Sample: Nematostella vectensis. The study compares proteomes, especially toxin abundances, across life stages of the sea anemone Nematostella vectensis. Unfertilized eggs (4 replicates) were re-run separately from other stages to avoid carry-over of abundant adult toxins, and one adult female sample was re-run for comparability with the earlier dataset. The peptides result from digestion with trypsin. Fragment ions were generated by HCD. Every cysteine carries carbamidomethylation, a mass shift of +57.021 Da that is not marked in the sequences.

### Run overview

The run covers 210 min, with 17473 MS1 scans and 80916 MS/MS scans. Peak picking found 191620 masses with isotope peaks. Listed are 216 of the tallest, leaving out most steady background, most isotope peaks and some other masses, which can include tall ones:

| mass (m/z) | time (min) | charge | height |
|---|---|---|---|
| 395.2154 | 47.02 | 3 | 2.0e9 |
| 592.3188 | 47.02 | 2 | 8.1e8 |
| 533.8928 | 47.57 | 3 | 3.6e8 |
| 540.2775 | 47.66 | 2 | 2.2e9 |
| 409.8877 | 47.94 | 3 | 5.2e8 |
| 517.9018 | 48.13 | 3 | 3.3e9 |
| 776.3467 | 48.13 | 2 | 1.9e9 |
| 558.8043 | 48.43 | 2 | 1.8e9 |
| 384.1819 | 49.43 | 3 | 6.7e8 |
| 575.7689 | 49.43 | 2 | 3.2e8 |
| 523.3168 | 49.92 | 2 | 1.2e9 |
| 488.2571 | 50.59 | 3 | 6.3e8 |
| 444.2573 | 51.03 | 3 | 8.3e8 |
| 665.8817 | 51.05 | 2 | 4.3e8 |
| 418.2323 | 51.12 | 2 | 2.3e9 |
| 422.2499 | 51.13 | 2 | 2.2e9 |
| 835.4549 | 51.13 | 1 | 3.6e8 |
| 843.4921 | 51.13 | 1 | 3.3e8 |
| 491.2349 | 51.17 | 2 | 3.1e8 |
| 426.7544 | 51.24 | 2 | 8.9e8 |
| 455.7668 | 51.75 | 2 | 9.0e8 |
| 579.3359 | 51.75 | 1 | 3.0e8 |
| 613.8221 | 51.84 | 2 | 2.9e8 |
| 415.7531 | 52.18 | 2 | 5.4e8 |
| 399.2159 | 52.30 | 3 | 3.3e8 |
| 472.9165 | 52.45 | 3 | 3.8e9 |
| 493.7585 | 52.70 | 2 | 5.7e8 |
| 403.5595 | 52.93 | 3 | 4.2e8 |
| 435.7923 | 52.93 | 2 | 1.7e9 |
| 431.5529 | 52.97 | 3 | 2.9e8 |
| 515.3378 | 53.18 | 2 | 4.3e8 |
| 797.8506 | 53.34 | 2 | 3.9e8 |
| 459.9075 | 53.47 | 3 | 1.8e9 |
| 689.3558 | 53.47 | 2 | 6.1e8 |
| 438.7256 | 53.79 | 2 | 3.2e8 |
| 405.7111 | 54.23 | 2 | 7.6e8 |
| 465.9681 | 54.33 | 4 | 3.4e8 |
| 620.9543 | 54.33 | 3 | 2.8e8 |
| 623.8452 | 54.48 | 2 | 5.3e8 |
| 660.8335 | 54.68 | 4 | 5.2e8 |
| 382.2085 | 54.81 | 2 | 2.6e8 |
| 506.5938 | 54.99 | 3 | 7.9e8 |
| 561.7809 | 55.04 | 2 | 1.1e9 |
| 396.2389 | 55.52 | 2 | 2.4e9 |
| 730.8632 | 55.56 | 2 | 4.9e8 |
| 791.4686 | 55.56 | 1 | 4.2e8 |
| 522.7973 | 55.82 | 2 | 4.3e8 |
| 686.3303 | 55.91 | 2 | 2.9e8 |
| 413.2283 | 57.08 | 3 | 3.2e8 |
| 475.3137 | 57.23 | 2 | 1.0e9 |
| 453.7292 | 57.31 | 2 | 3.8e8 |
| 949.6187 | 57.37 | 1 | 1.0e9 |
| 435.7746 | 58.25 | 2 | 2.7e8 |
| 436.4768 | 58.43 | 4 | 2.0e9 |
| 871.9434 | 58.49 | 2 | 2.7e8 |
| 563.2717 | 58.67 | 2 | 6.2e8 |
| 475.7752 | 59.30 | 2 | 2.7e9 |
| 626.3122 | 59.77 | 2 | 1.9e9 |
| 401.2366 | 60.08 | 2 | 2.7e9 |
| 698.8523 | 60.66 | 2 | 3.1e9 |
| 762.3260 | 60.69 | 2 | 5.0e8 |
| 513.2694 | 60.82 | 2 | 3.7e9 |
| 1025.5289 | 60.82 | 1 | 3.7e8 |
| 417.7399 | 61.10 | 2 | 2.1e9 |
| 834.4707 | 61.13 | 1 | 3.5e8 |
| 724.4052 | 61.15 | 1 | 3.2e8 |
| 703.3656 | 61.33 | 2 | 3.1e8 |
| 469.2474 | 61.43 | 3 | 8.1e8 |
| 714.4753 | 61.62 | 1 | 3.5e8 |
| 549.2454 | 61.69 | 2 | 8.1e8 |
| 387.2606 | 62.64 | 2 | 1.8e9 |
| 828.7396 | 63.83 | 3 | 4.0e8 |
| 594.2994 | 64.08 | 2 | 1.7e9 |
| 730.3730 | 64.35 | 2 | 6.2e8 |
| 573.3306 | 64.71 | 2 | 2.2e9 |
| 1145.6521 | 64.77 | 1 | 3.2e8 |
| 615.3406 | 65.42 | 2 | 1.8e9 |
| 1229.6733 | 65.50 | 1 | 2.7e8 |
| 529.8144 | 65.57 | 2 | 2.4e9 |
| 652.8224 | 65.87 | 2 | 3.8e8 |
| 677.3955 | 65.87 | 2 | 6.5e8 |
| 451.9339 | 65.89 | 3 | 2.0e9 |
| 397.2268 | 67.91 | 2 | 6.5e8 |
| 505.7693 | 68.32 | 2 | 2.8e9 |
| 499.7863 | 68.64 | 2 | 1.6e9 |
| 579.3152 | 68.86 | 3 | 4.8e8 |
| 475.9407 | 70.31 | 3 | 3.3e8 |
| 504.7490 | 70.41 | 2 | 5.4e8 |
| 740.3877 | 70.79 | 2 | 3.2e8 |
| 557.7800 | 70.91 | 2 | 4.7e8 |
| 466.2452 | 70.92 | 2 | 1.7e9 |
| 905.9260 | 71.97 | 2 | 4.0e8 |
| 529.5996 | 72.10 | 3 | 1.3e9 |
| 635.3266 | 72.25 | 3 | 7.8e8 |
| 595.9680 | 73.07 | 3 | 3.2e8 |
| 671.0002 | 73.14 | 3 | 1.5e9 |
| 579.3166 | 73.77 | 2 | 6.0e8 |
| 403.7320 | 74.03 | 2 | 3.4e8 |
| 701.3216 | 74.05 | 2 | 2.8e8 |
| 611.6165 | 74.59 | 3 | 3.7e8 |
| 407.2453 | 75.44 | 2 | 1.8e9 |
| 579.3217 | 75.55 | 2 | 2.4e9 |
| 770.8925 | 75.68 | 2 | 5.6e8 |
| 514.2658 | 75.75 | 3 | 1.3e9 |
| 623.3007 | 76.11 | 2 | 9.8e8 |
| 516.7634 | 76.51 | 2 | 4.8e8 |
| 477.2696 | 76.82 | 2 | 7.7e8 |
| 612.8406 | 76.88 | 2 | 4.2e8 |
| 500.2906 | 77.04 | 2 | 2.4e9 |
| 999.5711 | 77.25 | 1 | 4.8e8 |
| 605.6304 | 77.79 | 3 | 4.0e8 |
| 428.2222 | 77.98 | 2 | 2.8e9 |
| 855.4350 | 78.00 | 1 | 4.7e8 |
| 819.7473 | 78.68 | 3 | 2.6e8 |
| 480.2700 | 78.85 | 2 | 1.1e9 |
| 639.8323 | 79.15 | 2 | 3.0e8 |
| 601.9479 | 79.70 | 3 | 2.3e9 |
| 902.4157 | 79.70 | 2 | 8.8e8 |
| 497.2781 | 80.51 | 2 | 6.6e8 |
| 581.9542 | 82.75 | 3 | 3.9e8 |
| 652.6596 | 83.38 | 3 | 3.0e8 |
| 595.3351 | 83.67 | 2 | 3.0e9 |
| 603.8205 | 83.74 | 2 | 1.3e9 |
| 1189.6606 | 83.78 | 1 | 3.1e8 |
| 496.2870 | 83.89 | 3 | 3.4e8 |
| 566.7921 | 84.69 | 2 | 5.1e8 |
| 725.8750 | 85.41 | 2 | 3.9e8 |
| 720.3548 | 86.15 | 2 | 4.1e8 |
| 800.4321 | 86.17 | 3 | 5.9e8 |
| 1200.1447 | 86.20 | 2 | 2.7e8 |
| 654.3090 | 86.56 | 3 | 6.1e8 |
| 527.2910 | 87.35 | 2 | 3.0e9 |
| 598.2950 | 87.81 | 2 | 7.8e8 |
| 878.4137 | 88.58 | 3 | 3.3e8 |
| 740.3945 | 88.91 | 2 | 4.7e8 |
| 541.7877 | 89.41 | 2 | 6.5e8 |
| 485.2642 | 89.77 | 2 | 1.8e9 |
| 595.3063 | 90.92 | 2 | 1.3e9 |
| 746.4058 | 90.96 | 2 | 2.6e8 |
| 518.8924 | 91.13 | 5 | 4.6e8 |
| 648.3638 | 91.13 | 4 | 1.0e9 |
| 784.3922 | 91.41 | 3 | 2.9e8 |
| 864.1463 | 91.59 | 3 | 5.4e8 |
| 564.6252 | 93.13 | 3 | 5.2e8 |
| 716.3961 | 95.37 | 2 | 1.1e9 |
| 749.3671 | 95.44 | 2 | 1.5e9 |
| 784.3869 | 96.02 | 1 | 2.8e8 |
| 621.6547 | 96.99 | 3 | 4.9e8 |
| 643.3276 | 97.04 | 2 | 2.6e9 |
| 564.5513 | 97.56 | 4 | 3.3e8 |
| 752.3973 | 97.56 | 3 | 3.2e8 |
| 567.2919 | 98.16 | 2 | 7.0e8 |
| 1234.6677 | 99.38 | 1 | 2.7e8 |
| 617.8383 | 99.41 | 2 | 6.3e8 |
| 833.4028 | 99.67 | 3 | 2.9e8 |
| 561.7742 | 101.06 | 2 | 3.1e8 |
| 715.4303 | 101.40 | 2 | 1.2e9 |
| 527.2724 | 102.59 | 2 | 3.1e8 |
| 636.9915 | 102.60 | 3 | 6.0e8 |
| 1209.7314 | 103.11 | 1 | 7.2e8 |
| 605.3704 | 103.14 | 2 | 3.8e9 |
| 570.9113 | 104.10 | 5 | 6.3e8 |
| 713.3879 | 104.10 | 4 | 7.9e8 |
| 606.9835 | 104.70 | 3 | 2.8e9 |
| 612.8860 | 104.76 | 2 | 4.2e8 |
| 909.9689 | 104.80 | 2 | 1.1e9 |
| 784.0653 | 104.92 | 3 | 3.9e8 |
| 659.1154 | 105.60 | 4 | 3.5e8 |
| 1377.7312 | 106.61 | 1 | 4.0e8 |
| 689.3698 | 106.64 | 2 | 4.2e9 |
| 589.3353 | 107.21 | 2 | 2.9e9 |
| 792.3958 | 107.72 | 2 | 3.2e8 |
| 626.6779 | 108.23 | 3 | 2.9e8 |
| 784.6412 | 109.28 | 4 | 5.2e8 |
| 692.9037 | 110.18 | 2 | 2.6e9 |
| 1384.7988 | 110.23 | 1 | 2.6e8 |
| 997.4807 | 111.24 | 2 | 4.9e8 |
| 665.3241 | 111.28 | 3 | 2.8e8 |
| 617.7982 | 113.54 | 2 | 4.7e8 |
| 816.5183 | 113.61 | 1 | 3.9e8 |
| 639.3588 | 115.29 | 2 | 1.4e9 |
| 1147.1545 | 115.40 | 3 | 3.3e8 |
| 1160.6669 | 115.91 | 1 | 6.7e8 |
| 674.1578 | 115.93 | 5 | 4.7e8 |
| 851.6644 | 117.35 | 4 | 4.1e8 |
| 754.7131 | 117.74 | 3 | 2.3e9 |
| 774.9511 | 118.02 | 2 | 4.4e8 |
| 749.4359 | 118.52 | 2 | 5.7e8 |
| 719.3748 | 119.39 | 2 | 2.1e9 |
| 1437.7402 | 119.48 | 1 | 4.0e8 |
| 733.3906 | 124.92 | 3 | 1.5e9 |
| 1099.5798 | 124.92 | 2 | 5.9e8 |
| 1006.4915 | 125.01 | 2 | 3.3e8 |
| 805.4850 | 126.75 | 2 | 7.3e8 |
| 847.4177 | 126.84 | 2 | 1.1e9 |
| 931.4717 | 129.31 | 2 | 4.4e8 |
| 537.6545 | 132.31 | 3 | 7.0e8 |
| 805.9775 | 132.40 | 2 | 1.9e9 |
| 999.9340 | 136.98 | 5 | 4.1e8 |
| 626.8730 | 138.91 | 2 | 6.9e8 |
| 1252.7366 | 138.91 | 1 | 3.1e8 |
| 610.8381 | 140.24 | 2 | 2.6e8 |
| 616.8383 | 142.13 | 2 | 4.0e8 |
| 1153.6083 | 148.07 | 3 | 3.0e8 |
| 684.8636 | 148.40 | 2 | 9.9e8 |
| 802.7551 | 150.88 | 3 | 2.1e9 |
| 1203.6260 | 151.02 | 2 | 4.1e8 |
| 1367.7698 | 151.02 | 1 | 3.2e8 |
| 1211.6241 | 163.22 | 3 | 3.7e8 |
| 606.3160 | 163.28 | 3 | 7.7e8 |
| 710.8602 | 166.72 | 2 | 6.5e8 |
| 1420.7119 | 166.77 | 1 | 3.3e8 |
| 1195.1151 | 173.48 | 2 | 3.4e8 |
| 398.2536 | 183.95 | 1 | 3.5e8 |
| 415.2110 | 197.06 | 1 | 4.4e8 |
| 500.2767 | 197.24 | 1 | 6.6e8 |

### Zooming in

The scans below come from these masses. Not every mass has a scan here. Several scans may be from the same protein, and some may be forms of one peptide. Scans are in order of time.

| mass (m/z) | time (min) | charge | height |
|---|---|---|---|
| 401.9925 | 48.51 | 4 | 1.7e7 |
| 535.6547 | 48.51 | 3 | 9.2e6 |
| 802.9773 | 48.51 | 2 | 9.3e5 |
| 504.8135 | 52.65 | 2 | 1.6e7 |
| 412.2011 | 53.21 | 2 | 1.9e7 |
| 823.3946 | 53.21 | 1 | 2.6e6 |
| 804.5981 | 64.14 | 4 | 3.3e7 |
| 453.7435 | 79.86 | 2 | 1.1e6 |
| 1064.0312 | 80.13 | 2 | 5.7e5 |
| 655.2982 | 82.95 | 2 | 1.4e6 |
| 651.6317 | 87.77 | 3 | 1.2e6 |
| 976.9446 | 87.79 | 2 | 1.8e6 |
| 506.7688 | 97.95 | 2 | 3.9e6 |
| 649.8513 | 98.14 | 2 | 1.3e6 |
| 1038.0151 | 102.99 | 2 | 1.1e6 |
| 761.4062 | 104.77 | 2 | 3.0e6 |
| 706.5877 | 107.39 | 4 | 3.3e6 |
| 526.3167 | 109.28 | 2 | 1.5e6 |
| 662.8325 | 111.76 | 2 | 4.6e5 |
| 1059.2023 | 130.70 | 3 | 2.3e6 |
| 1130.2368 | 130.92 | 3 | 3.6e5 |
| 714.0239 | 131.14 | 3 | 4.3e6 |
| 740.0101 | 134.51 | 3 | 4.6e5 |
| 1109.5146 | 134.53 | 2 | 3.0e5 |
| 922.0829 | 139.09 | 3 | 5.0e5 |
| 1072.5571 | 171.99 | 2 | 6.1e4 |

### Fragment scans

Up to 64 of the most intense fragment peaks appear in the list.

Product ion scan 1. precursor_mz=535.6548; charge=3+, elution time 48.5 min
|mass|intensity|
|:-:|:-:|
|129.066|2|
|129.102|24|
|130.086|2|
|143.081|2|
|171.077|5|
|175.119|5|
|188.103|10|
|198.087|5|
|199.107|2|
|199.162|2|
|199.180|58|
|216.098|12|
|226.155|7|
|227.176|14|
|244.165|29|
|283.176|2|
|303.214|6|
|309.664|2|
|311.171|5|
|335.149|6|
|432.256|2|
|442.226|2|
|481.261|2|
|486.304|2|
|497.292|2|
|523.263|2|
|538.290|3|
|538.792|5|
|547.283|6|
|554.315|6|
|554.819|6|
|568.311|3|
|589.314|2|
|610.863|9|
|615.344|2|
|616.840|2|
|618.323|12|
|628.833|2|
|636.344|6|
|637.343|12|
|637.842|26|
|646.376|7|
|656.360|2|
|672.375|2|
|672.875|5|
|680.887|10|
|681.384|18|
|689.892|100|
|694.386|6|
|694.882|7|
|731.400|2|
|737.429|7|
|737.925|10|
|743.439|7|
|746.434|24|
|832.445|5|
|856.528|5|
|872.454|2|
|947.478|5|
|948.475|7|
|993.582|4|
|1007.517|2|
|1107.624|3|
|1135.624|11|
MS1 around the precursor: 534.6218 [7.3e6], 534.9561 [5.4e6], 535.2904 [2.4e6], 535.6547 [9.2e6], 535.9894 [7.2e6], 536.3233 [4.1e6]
Top hit: ILSAINHLKENKPK (99%)
Source protein: Uncharacterized protein (NEMVEDRAFT_v1g245153, A7SGM0)
Explained peaks:
244.165,y2
486.304,y4
615.344,y5
743.439,y6
856.528,y7
993.582,y8
497.292,y8²⁺
1107.624,y9
554.315,y9²⁺
610.863,y10²⁺
646.376,y11²⁺
689.892,y12²⁺
746.434,y13²⁺
227.176,b2
129.102,y1-H2O
130.086,y1-NH3
226.155,y2-H2O
680.887,y12-H2O²⁺
681.384,y12-NH3²⁺
737.429,y13-H2O²⁺
737.925,y13-NH3²⁺
199.180,a2
554.819,y9²⁺+i

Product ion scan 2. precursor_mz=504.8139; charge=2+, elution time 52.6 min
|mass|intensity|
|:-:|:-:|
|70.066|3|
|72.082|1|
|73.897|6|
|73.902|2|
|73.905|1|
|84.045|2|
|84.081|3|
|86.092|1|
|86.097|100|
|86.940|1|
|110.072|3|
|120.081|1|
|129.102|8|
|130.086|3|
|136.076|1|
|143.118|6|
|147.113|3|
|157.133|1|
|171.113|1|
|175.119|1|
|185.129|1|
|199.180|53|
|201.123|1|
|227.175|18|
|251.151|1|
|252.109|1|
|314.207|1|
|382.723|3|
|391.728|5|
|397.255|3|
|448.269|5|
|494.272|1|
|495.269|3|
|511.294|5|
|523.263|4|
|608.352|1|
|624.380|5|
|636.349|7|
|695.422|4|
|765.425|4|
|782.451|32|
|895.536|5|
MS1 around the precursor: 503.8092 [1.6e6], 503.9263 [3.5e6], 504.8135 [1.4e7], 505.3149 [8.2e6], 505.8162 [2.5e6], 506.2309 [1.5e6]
Relative to scan 1, this peptide measures about 596.33 Da lighter. Recurring here: that scan's b2. Moved by the same mass, divided by the ion's charge: scan 1's y6 to 147.113 (y1 here), y8 to 397.255 (y3 here), y9 to 511.294 (y4 here), y12²⁺ to 391.728 (y7²⁺ here), y13²⁺ to 448.269 (y8²⁺ here).
Top hit: ILSAINHLK (99%)
Source protein: Uncharacterized protein (NEMVEDRAFT_v1g245153, A7SGM0)
Explained peaks:
147.113,y1
397.255,y3
511.294,y4
624.380,y5
695.422,y6
782.451,y7
391.728,y7²⁺
895.536,y8
448.269,y8²⁺
227.175,b2
314.207,b3
129.102,y1-H2O
130.086,y1-NH3
494.272,y4-NH3
765.425,y7-NH3
382.723,y7-H2O²⁺
199.180,a2
157.133,internal AI-CO
185.129,internal AI
201.123,internal LS
251.151,internal HL
252.109,internal NH
84.081,immonium K-NH3
86.097,immonium L/I
110.072,immonium H

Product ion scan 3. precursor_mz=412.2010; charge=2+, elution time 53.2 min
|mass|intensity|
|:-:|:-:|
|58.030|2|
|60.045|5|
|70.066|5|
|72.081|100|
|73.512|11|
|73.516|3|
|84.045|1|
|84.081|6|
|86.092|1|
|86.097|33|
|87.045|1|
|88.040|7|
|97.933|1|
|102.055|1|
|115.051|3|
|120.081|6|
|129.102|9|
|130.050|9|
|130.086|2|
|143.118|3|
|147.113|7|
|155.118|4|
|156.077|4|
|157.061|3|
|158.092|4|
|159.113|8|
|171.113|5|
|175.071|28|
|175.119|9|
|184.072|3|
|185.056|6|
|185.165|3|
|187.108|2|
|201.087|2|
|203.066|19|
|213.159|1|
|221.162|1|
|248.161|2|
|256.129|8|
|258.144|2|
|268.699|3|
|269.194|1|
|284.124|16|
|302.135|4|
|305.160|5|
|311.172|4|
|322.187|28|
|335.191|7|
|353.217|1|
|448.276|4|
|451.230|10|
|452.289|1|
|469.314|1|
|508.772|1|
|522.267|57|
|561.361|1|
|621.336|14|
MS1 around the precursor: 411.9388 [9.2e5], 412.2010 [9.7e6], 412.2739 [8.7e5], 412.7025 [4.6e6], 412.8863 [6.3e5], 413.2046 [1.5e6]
Top hit: DSVAEFR (98%)
Source protein: Uncharacterized protein (NEMVEDRAFT_v1g245153, A7SGM0)
Explained peaks:
175.119,y1
322.187,y2
451.230,y3
522.267,y4
621.336,y5
311.172,y5²⁺
203.066,b2
302.135,b3
158.092,y1-NH3
305.160,y2-NH3
185.056,b2-H2O
284.124,b3-H2O
88.040,a1
175.071,a2
143.118,internal VA-CO
159.113,internal SV-CO
171.113,internal VA
187.108,internal SV
201.087,internal AE
258.144,internal SVA
60.045,immonium S
72.081,immonium V
84.045,immonium E-H2O
102.055,immonium E
120.081,immonium F

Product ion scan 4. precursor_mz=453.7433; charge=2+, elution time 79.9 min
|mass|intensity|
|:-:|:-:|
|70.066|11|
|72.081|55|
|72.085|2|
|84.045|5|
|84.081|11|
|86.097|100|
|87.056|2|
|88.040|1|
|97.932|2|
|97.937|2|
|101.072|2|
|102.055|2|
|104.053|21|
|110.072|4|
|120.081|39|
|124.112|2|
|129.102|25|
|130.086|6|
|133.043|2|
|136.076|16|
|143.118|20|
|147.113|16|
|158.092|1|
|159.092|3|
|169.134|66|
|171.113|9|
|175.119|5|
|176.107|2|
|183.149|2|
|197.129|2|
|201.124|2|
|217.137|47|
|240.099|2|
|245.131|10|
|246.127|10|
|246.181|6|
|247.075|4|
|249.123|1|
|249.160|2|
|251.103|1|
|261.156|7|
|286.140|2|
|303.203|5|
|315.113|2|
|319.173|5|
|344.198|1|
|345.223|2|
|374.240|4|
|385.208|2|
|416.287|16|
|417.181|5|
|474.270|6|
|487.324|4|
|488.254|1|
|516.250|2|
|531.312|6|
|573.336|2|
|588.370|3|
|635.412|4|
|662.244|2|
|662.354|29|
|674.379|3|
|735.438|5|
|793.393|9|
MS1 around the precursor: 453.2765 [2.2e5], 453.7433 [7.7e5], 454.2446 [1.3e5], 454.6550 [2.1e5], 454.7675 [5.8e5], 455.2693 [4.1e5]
Top hit: LMMDLGVK (99%)
Source protein: Dihydropyrimidine dehydrogenase [NADP(+)] (NEMVEDRAFT_v1g190441, A7SJG5)
Explained peaks:
147.113,y1
246.181,y2
303.203,y3
416.287,y4
531.312,y5
662.354,y6
793.393,y7
245.131,b2
129.102,y1-H2O
130.086,y1-NH3
217.137,a2
143.118,internal LG-CO
171.113,internal LG
247.075,internal MD
286.140,internal DLG
385.208,internal DLGV
417.181,internal MDLG
72.081,immonium V
84.081,immonium K-NH3
86.097,immonium L/I
88.040,immonium D
104.053,immonium M

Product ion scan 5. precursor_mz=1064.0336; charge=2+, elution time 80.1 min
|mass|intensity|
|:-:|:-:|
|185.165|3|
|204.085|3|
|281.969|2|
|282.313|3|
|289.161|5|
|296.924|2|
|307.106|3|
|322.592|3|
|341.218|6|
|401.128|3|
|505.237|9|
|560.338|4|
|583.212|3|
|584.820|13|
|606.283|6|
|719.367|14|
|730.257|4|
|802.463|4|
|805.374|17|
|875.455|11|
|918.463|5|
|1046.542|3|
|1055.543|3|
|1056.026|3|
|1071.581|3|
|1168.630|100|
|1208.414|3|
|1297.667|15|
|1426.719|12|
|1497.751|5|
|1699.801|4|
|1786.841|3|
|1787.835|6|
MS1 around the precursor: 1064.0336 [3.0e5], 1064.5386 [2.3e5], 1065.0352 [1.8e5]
Top hit: IVQSSDAEEPPVGVLTSENR (99%)
Source protein: Choline/carnitine acyltransferase domain-containing protein (NEMVEDRAFT_v1g163430, A7RW66)
Explained peaks:
289.161,y2
505.237,y4
606.283,y5
719.367,y6
875.455,y8
1071.581,y10
1168.630,y11
584.820,y11²⁺
1297.667,y12
1426.719,y13
1497.751,y14
1699.801,y16
1786.841,y17
341.218,b3
185.165,a2
1787.835,y17+i

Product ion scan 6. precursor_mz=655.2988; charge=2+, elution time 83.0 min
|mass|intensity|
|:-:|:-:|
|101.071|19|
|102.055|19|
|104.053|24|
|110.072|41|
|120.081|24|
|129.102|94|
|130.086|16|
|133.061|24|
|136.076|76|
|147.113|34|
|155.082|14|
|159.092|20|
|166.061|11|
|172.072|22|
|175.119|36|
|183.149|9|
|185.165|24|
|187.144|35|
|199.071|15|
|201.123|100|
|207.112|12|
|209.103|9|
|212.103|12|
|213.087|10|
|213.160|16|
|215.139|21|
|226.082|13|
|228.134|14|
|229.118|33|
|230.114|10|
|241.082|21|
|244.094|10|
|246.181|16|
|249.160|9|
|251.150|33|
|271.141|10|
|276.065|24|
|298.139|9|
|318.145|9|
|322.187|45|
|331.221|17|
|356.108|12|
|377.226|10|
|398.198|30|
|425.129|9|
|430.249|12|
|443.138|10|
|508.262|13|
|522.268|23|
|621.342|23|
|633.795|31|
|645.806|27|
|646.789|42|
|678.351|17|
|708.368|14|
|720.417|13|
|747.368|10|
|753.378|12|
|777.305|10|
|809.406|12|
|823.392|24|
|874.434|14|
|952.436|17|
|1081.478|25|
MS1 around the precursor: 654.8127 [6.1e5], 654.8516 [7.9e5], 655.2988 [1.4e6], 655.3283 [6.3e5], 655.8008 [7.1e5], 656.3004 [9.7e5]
Against scan 3, this peptide measures about 486.20 Da heavier. Shared peaks include scan 3's y1, y2, y4 and y5.
Top hit: DIEEDSVAEFR (99%)
Source protein: Uncharacterized protein (NEMVEDRAFT_v1g245153, A7SGM0)
Explained peaks:
175.119,y1
322.187,y2
522.268,y4
621.342,y5
708.368,y6
823.392,y7
952.436,y8
1081.478,y9
229.118,b2
201.123,a2
646.789,prec-NH3²⁺
102.055,immonium E
120.081,immonium F

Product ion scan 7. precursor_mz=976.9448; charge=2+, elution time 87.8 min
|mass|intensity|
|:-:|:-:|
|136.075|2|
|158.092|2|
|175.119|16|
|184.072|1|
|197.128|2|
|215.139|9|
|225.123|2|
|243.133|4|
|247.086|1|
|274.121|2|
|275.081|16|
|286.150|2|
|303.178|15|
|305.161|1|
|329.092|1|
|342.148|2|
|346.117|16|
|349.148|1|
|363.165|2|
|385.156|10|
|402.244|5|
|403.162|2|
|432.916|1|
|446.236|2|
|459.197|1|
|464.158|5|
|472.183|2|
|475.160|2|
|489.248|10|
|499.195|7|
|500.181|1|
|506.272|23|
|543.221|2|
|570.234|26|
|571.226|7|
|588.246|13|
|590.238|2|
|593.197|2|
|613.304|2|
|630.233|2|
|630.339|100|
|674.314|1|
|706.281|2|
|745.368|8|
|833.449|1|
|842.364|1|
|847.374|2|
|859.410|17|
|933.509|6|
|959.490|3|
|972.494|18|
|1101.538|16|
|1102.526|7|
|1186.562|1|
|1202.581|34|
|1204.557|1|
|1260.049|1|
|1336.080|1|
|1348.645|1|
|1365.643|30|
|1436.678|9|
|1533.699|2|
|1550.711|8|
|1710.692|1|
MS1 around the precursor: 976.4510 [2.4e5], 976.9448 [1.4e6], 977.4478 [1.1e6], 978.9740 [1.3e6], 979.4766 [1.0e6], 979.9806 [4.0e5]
Top hit: EICNAYTELNDPMVQR (99%)
Source protein: Lysine--tRNA ligase (NEMVEDRAFT_v1g228574, A7RR97)
Explained peaks:
175.119,y1
303.178,y2
402.244,y3
630.339,y5
745.368,y6
859.410,y7
972.494,y8
1101.538,y9
1202.581,y10
1365.643,y11
1436.678,y12
1550.711,y13
243.133,b2
403.162,b3
588.246,b5
158.092,y1-NH3
286.150,y2-NH3
613.304,y5-NH3
674.314,y11-H2O²⁺
1533.699,y13-NH3
847.374,y14-NH3²⁺
225.123,b2-H2O
385.156,b3-H2O
499.195,b4-H2O
500.181,b4-NH3
570.234,b5-H2O
571.226,b5-NH3
215.139,a2
247.086,internal CN-CO
274.121,internal IC
275.081,internal CN
346.117,internal CNA
349.148,internal NAY
136.075,immonium Y

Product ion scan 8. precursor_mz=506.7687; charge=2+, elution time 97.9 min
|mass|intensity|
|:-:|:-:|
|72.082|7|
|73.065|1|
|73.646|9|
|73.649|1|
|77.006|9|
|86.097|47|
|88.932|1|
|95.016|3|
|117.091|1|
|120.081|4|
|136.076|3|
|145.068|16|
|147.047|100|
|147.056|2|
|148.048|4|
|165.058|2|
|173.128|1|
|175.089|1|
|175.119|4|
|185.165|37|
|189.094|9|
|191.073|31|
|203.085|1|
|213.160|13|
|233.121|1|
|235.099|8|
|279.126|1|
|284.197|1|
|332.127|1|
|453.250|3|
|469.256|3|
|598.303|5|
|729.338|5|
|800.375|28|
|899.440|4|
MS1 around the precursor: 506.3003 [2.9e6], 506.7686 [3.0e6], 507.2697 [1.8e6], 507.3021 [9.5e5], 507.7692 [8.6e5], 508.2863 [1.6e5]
Top hit: IVAMEFFR (99%)
Source protein: Dihydropyrimidine dehydrogenase [NADP(+)] (NEMVEDRAFT_v1g190441, A7SJG5)
Explained peaks:
175.119,y1
469.256,y3
598.303,y4
729.338,y5
800.375,y6
899.440,y7
213.160,b2
284.197,b3
185.165,a2
175.089,internal AM-CO
203.085,internal AM
332.127,internal AME
72.082,immonium V
86.097,immonium L/I
120.081,immonium F

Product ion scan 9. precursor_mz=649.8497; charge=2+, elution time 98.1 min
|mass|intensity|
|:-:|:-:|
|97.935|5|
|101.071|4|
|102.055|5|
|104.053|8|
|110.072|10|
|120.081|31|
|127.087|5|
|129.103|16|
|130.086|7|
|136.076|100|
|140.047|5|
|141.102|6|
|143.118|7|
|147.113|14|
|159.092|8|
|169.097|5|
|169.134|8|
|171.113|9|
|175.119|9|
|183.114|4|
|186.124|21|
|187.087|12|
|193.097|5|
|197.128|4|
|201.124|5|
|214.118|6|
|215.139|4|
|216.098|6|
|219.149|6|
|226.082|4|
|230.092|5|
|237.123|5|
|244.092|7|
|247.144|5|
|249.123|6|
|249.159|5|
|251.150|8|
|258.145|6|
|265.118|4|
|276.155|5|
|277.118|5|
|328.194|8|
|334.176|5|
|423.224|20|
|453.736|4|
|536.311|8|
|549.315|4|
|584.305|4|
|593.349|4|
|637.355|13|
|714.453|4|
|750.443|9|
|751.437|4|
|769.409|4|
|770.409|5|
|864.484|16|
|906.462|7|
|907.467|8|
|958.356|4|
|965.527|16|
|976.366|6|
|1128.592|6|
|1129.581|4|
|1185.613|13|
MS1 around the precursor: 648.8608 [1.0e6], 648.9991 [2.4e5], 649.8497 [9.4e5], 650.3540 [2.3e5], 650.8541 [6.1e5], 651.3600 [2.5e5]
Top hit: LGYTNLTIFEK (90%)
Source protein: Dihydropyrimidine dehydrogenase [NADP(+)] (NEMVEDRAFT_v1g190441, A7SJG5)
Explained peaks:
147.113,y1
276.155,y2
423.224,y3
536.311,y4
637.355,y5
750.443,y6
864.484,y7
965.527,y8
1128.592,y9
1185.613,y10
171.113,b2
334.176,b3
129.103,y1-H2O
130.086,y1-NH3
258.145,y2-H2O
584.305,y10-H2O²⁺
143.118,a2
197.128,internal LT-H2O
215.139,internal LT
216.098,internal TN
237.123,internal YT-CO
249.123,internal FE-CO
265.118,internal YT
277.118,internal FE
102.055,immonium E
120.081,immonium F
136.076,immonium Y

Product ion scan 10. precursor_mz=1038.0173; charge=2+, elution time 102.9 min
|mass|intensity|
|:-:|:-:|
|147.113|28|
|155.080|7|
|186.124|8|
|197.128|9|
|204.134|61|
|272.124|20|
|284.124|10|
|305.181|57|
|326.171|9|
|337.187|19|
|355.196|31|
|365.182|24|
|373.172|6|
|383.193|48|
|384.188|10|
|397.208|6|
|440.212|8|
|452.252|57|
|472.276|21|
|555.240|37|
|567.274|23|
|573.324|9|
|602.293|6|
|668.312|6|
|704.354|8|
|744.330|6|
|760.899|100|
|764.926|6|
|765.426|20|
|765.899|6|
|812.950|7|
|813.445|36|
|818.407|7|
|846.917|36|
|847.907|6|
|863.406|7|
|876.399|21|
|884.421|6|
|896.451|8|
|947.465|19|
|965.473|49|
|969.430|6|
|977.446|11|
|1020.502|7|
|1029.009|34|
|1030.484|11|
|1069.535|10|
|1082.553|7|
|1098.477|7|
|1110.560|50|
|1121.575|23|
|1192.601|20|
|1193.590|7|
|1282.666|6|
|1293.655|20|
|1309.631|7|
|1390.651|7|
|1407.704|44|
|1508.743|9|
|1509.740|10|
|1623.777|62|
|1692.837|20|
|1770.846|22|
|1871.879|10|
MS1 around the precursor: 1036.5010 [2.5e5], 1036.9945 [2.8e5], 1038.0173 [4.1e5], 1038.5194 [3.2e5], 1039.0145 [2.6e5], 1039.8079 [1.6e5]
Top hit: [Gln->pyro-Glu]-QATVGDINTARPGMLDFTGK (99%)
Source protein: ACB domain-containing protein (NEMVEDRAFT_v1g81002, A7RG39)
Explained peaks:
147.113,y1
204.134,y2
305.181,y3
452.252,y4
567.274,y5
965.473,y9
1121.575,y10
1192.601,y11
1293.655,y12
1407.704,y13
704.354,y13²⁺
760.899,y14²⁺
818.407,y15²⁺
1692.837,y16
846.917,y16²⁺
896.451,y17²⁺
284.124,b3
383.193,b4
440.212,b5
555.240,b6
668.312,b7
1110.560,b11
1508.743,b15
1623.777,b16
1770.846,b17
1871.879,b18
186.124,y2-H2O
947.465,y9-H2O
1390.651,y13-NH3
365.182,b4-H2O
155.080,a2
355.196,a4
1082.553,a11
1029.009,prec-H2O²⁺
272.124,internal VGD
373.172,internal TVGD
1509.740,b15+i

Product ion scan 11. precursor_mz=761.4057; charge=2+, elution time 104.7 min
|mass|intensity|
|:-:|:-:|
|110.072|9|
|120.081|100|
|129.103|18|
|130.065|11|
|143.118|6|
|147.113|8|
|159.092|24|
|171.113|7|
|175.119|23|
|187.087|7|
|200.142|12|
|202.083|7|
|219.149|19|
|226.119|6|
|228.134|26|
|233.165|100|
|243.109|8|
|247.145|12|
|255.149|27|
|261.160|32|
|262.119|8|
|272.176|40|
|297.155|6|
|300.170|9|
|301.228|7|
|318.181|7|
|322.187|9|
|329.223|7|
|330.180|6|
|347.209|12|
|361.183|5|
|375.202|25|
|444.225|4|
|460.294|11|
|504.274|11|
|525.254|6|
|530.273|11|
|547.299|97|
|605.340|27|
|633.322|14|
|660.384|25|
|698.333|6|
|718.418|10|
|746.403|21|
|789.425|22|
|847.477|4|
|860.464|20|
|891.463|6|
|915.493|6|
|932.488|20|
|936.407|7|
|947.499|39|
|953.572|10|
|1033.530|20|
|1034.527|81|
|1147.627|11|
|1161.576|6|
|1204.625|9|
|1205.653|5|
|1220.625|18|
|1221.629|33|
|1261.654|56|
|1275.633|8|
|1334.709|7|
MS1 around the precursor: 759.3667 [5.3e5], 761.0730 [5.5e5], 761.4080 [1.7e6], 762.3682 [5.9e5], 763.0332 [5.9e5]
Top hit: FIGGLSSAEIPQFR (99%)
Source protein: Dihydropyrimidine dehydrogenase [NADP(+)] (NEMVEDRAFT_v1g190441, A7SJG5)
Explained peaks:
175.119,y1
322.187,y2
547.299,y4
660.384,y5
789.425,y6
860.464,y7
947.499,y8
1034.527,y9
1204.625,y11
1261.654,y12
261.160,b2
318.181,b3
375.202,b4
530.273,y4-NH3
300.170,b3-H2O
233.165,a2
347.209,a4
143.118,internal IG-CO
171.113,internal IG
226.119,internal PQ
228.134,internal IGG
120.081,immonium F

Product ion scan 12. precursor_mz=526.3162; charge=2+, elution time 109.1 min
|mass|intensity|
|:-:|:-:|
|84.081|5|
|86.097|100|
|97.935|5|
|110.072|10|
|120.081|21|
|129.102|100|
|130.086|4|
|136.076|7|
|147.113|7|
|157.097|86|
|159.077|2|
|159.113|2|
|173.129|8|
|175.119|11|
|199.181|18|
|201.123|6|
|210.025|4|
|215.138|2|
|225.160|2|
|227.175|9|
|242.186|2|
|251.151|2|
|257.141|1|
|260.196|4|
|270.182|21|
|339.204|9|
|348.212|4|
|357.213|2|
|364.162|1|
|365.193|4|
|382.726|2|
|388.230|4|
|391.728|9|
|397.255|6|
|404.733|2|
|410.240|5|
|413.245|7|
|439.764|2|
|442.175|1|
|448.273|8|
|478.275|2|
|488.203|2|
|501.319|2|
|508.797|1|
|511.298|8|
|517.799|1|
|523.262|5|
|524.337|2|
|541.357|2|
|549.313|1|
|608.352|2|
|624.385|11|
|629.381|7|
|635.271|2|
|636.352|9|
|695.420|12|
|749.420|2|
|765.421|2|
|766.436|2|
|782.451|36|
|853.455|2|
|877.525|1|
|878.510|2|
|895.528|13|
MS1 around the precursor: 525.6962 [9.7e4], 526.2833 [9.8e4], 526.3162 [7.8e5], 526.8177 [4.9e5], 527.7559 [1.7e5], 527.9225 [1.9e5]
Against scan 2, this peptide measures about 43.00 Da heavier. Shared peaks include that scan's y3, y4, y5, y6, y7, y7²⁺, y8 and y8²⁺. Shifted by that mass: that scan's b2 to 270.182, b3 to 357.213.
Top hit: [Carbamyl]-ILSAINHLK (85%) or none of these (15%)
Source protein: Uncharacterized protein (NEMVEDRAFT_v1g245153, A7SGM0)
Explained peaks:
147.113,y1
260.196,y2
397.255,y3
511.298,y4
624.385,y5
695.420,y6
348.212,y6²⁺
782.451,y7
391.728,y7²⁺
895.528,y8
448.273,y8²⁺
157.097,b1
270.182,b2
357.213,b3
130.086,y1-NH3
765.421,y7-NH3
382.726,y7-H2O²⁺
877.525,y8-H2O
878.510,y8-NH3
339.204,b3-H2O
410.240,b4-H2O
129.102,a1
242.186,a2
517.799,prec-NH3²⁺
159.077,internal SA
173.129,internal LS-CO
201.123,internal LS
251.151,internal HL
365.193,internal INH
478.275,internal INHL
84.081,immonium K-NH3
86.097,immonium L/I
110.072,immonium H

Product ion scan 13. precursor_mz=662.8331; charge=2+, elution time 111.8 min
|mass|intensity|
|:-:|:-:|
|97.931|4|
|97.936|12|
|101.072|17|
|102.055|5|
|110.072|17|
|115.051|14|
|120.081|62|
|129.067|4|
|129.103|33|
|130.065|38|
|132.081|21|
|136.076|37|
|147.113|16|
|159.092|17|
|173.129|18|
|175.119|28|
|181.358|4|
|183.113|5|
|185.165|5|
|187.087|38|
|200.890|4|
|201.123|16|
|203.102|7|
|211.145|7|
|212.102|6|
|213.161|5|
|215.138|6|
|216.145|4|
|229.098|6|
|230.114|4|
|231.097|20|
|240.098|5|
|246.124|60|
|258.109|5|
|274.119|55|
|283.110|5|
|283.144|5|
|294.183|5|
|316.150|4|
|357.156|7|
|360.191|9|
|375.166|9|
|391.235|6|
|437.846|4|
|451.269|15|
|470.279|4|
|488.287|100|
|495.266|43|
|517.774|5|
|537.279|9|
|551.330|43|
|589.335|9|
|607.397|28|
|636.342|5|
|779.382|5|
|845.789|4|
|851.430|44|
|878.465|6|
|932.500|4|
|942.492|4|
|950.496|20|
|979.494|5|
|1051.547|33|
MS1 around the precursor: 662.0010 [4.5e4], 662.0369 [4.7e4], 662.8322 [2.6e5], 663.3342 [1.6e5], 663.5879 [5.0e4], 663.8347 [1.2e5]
Top hit: SWTVDFTPPFK (99%)
Source protein: Lysine--tRNA ligase (NEMVEDRAFT_v1g228574, A7RR97)
Explained peaks:
147.113,y1
294.183,y2
391.235,y3
488.287,y4
589.335,y5
851.430,y7
950.496,y8
1051.547,y9
274.119,b2
375.166,b3
129.103,y1-H2O
470.279,y4-H2O
360.191,y6-NH3²⁺
357.156,b3-H2O
246.124,a2
173.129,internal TV-CO
183.113,internal TV-H2O
201.123,internal TV
316.150,internal TVD
120.081,immonium F
159.092,immonium W

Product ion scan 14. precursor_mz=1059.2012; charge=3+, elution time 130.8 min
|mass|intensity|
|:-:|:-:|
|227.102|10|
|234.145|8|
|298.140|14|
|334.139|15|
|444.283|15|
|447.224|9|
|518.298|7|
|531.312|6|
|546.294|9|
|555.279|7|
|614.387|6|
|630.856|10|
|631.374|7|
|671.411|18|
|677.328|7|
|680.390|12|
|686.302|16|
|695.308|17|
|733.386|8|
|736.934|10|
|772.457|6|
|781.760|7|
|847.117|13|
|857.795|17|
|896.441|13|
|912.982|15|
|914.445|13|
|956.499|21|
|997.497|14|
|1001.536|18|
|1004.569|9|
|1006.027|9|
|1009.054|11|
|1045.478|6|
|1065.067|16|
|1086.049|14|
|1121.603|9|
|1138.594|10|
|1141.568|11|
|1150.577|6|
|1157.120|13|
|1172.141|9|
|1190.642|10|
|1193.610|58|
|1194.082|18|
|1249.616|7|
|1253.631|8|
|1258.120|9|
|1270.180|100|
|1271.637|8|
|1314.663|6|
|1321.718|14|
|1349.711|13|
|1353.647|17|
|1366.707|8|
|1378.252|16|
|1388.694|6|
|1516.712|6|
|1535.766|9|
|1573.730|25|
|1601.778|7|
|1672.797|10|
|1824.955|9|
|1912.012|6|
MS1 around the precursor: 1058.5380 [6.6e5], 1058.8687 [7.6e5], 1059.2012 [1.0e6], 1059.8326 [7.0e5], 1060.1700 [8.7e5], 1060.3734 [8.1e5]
Top hit: LVGEFLESQCVSPTFIIDHPEIMSPLSK picked at isotope +2 (98%)
Source protein: Lysine--tRNA ligase (NEMVEDRAFT_v1g228574, A7RR97)
Explained peaks:
234.145,y2
444.283,y4
531.312,y5
1001.536,y9
1138.594,y10
1253.631,y11
1366.707,y12
1824.955,y16
912.982,y16²⁺
1912.012,y17
956.499,y17²⁺
1006.027,y18²⁺
1086.049,y19²⁺
1193.610,y21²⁺
1258.120,y22²⁺
1314.663,y23²⁺
546.294,b5
1141.568,y20-NH3²⁺
1249.616,y22-NH3²⁺
518.298,a5
334.139,internal GEF
447.224,internal GEFL

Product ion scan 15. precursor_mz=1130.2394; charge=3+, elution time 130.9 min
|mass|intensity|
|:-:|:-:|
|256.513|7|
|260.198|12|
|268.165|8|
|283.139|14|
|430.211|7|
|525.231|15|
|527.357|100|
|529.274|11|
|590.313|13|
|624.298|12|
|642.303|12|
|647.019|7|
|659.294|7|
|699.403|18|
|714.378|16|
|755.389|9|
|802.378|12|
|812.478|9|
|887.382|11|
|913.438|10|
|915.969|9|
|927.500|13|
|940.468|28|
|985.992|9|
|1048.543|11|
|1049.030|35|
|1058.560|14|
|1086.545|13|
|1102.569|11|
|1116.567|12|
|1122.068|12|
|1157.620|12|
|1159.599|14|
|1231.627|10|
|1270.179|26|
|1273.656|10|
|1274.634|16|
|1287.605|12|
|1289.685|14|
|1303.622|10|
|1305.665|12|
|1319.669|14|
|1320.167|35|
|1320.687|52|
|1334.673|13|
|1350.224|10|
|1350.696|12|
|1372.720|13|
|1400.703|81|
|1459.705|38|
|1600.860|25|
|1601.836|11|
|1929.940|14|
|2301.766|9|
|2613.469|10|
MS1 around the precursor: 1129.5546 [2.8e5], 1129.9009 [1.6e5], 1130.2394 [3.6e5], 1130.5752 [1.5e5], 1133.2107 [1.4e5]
Top hit: SVEEIRPEPYSLPQGFVWNTMDIGDPAVLK picked at isotope +1 (85%) or none of these (15%)
Source protein: Glycylpeptide N-tetradecanoyltransferase (NEMVEDRAFT_v1g172911, A7SPM6)
Explained peaks:
260.198,y2
527.357,y5
699.403,y7
812.478,y8
927.500,y9
1058.560,y10
1159.599,y11
1273.656,y12
1459.705,y13
714.378,b6
940.468,b8
1287.605,b11
1400.703,b12
985.992,y18-NH3²⁺
1049.030,b18-H2O²⁺
268.165,internal PAV
283.139,internal PQG
430.211,internal PQGF
529.274,internal PQGFV

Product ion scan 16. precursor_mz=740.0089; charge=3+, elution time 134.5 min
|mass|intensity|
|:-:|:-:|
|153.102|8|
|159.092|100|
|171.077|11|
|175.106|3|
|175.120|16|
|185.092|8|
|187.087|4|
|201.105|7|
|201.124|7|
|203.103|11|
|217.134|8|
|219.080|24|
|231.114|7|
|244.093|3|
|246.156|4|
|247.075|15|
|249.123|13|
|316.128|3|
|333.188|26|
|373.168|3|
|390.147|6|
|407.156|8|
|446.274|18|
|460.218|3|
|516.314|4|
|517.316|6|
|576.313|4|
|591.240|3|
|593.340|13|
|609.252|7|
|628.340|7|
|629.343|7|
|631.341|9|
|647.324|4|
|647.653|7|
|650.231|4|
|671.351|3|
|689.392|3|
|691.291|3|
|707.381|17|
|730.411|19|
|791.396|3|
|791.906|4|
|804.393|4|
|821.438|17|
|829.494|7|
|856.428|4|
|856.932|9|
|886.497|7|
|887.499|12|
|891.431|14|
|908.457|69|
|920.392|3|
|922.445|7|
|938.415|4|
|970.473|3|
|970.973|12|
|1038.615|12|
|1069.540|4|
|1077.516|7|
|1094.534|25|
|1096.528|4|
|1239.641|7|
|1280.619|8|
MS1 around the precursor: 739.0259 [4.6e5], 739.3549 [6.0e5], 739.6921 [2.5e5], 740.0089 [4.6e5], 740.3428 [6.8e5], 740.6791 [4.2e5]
Top hit: TTENYVTEWWSNNFLSAR (99%)
Source protein: Choline/carnitine acyltransferase domain-containing protein (NEMVEDRAFT_v1g163430, A7RW66)
Explained peaks:
175.120,y1
246.156,y2
333.188,y3
446.274,y4
593.340,y5
707.381,y6
908.457,y8
1094.534,y9
1280.619,y10
203.103,b2
609.252,b5
938.415,b8
576.313,y5-NH3
804.393,y7-NH3
891.431,y8-NH3
1077.516,y9-NH3
185.092,b2-H2O
591.240,b5-H2O
691.291,b6-NH3
920.392,b8-H2O
175.106,a2
201.124,internal VT
244.093,internal EN
316.128,internal EW
373.168,internal WW
407.156,internal ENY
159.092,immonium W

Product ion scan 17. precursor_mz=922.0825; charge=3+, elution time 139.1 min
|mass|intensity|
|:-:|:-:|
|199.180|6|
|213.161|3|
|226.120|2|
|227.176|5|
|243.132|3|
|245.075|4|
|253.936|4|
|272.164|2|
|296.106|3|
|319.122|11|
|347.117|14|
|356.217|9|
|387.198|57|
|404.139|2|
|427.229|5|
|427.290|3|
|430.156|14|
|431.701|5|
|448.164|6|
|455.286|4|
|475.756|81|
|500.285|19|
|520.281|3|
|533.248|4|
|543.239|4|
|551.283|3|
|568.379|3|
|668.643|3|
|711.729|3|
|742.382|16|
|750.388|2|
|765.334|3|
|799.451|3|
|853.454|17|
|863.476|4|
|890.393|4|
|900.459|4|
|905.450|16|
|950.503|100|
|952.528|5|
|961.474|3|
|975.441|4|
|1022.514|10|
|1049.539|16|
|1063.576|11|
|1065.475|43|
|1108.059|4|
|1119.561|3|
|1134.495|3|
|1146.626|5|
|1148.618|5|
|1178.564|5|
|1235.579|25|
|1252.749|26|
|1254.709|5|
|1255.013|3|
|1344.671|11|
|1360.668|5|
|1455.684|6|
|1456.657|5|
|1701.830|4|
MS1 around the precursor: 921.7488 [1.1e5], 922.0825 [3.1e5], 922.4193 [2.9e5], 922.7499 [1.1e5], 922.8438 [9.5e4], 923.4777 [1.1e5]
Top hit: CWTLFGPMVTDGYGICYNQLPDR picked at isotope +1 (99%)
Source protein: Choline/carnitine acyltransferase domain-containing protein (NEMVEDRAFT_v1g163430, A7RW66)
Explained peaks:
387.198,y3
500.285,y4
742.382,y6
905.450,y7
1065.475,y8
533.248,y8²⁺
1178.564,y9
1235.579,y10
1455.684,y12
347.117,b2
448.164,b3
765.334,b6
430.156,b3-H2O
543.239,b4-H2O
319.122,a2

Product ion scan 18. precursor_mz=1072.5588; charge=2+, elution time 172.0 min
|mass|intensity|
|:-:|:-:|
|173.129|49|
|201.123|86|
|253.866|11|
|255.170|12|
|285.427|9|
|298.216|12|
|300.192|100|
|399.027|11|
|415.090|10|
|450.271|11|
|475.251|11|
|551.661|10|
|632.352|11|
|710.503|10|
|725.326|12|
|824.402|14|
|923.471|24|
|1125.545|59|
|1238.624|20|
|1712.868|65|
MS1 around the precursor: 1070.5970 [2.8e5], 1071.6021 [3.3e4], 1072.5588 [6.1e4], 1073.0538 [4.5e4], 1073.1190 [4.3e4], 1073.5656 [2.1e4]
Top hit: TVVMPTYLLAMVVCDFGVK picked at isotope +1 (99%)
Source protein: Aminopeptidase (NEMVEDRAFT_v1g179195, A7RL33)
Explained peaks:
450.271,y4
725.326,y6
824.402,y7
923.471,y8
1125.545,y10
1238.624,y11
1712.868,y15
201.123,b2
300.192,b3
173.129,a2
475.251,internal PTYL

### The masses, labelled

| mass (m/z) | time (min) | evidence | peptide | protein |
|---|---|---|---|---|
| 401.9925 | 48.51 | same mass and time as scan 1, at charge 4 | ILSAINHLKENKPK | Uncharacterized protein (A7SGM0) |
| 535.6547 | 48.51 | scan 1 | ILSAINHLKENKPK | Uncharacterized protein (A7SGM0) |
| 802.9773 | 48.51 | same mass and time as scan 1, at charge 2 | ILSAINHLKENKPK | Uncharacterized protein (A7SGM0) |
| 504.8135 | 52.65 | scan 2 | ILSAINHLK | Uncharacterized protein (A7SGM0) |
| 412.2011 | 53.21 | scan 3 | DSVAEFR | Uncharacterized protein (A7SGM0) |
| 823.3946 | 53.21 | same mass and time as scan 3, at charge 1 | DSVAEFR | Uncharacterized protein (A7SGM0) |
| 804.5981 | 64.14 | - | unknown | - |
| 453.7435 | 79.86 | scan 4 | LMMDLGVK | Dihydropyrimidine dehydrogenase [NADP(+)] (A7SJG5) |
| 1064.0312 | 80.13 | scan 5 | IVQSSDAEEPPVGVLTSENR | Choline/carnitine acyltransferase domain-containing protein (A7RW66) |
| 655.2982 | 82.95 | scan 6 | DIEEDSVAEFR | Uncharacterized protein (A7SGM0) |
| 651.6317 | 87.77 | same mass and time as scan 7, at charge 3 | EICNAYTELNDPMVQR | Lysine--tRNA ligase (A7RR97) |
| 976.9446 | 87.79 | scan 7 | EICNAYTELNDPMVQR | Lysine--tRNA ligase (A7RR97) |
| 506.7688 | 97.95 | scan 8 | IVAMEFFR | Dihydropyrimidine dehydrogenase [NADP(+)] (A7SJG5) |
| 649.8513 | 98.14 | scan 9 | LGYTNLTIFEK | Dihydropyrimidine dehydrogenase [NADP(+)] (A7SJG5) |
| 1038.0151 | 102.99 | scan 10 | [Gln->pyro-Glu]-QATVGDINTARPGMLDFTGK | ACB domain-containing protein (A7RG39) |
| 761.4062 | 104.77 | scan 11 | FIGGLSSAEIPQFR | Dihydropyrimidine dehydrogenase [NADP(+)] (A7SJG5) |
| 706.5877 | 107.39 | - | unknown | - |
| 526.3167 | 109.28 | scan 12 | [Carbamyl]-ILSAINHLK | Uncharacterized protein (A7SGM0) |
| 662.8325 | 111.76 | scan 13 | SWTVDFTPPFK | Lysine--tRNA ligase (A7RR97) |
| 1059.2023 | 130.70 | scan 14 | LVGEFLESQCVSPTFIIDHPEIMSPLSK picked at isotope +2 | Lysine--tRNA ligase (A7RR97) |
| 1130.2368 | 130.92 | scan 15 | SVEEIRPEPYSLPQGFVWNTMDIGDPAVLK picked at isotope +1 | Glycylpeptide N-tetradecanoyltransferase (A7SPM6) |
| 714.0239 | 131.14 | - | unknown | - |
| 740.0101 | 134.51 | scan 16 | TTENYVTEWWSNNFLSAR | Choline/carnitine acyltransferase domain-containing protein (A7RW66) |
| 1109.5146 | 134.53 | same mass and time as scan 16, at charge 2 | TTENYVTEWWSNNFLSAR | Choline/carnitine acyltransferase domain-containing protein (A7RW66) |
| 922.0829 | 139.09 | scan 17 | CWTLFGPMVTDGYGICYNQLPDR picked at isotope +1 | Choline/carnitine acyltransferase domain-containing protein (A7RW66) |
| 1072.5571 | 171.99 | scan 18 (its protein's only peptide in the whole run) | TVVMPTYLLAMVVCDFGVK picked at isotope +1 | Aminopeptidase (A7RL33) (rests on one peptide) |

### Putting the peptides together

- Scans 1, 2, 3, 6 and 12: 4 peptides of Uncharacterized protein (NEMVEDRAFT_v1g245153, A7SGM0). These scans cover residues 136-149 and 167-177 of its 363 residues.
- Scans 4, 8, 9 and 11: 4 peptides of Dihydropyrimidine dehydrogenase [NADP(+)] (NEMVEDRAFT_v1g190441, A7SJG5). These scans cover residues 208-218, 221-234, 246-253 and 403-410 of its 1081 residues.
- Scans 5, 16 and 17: 3 peptides of Choline/carnitine acyltransferase domain-containing protein (NEMVEDRAFT_v1g163430, A7RW66). These scans cover residues 65-82, 205-224 and 536-558 of its 597 residues.
- Scans 7, 13 and 14: 3 peptides of Lysine--tRNA ligase (NEMVEDRAFT_v1g228574, A7RR97). These scans cover residues 358-368, 423-450 and 470-485 of its 569 residues.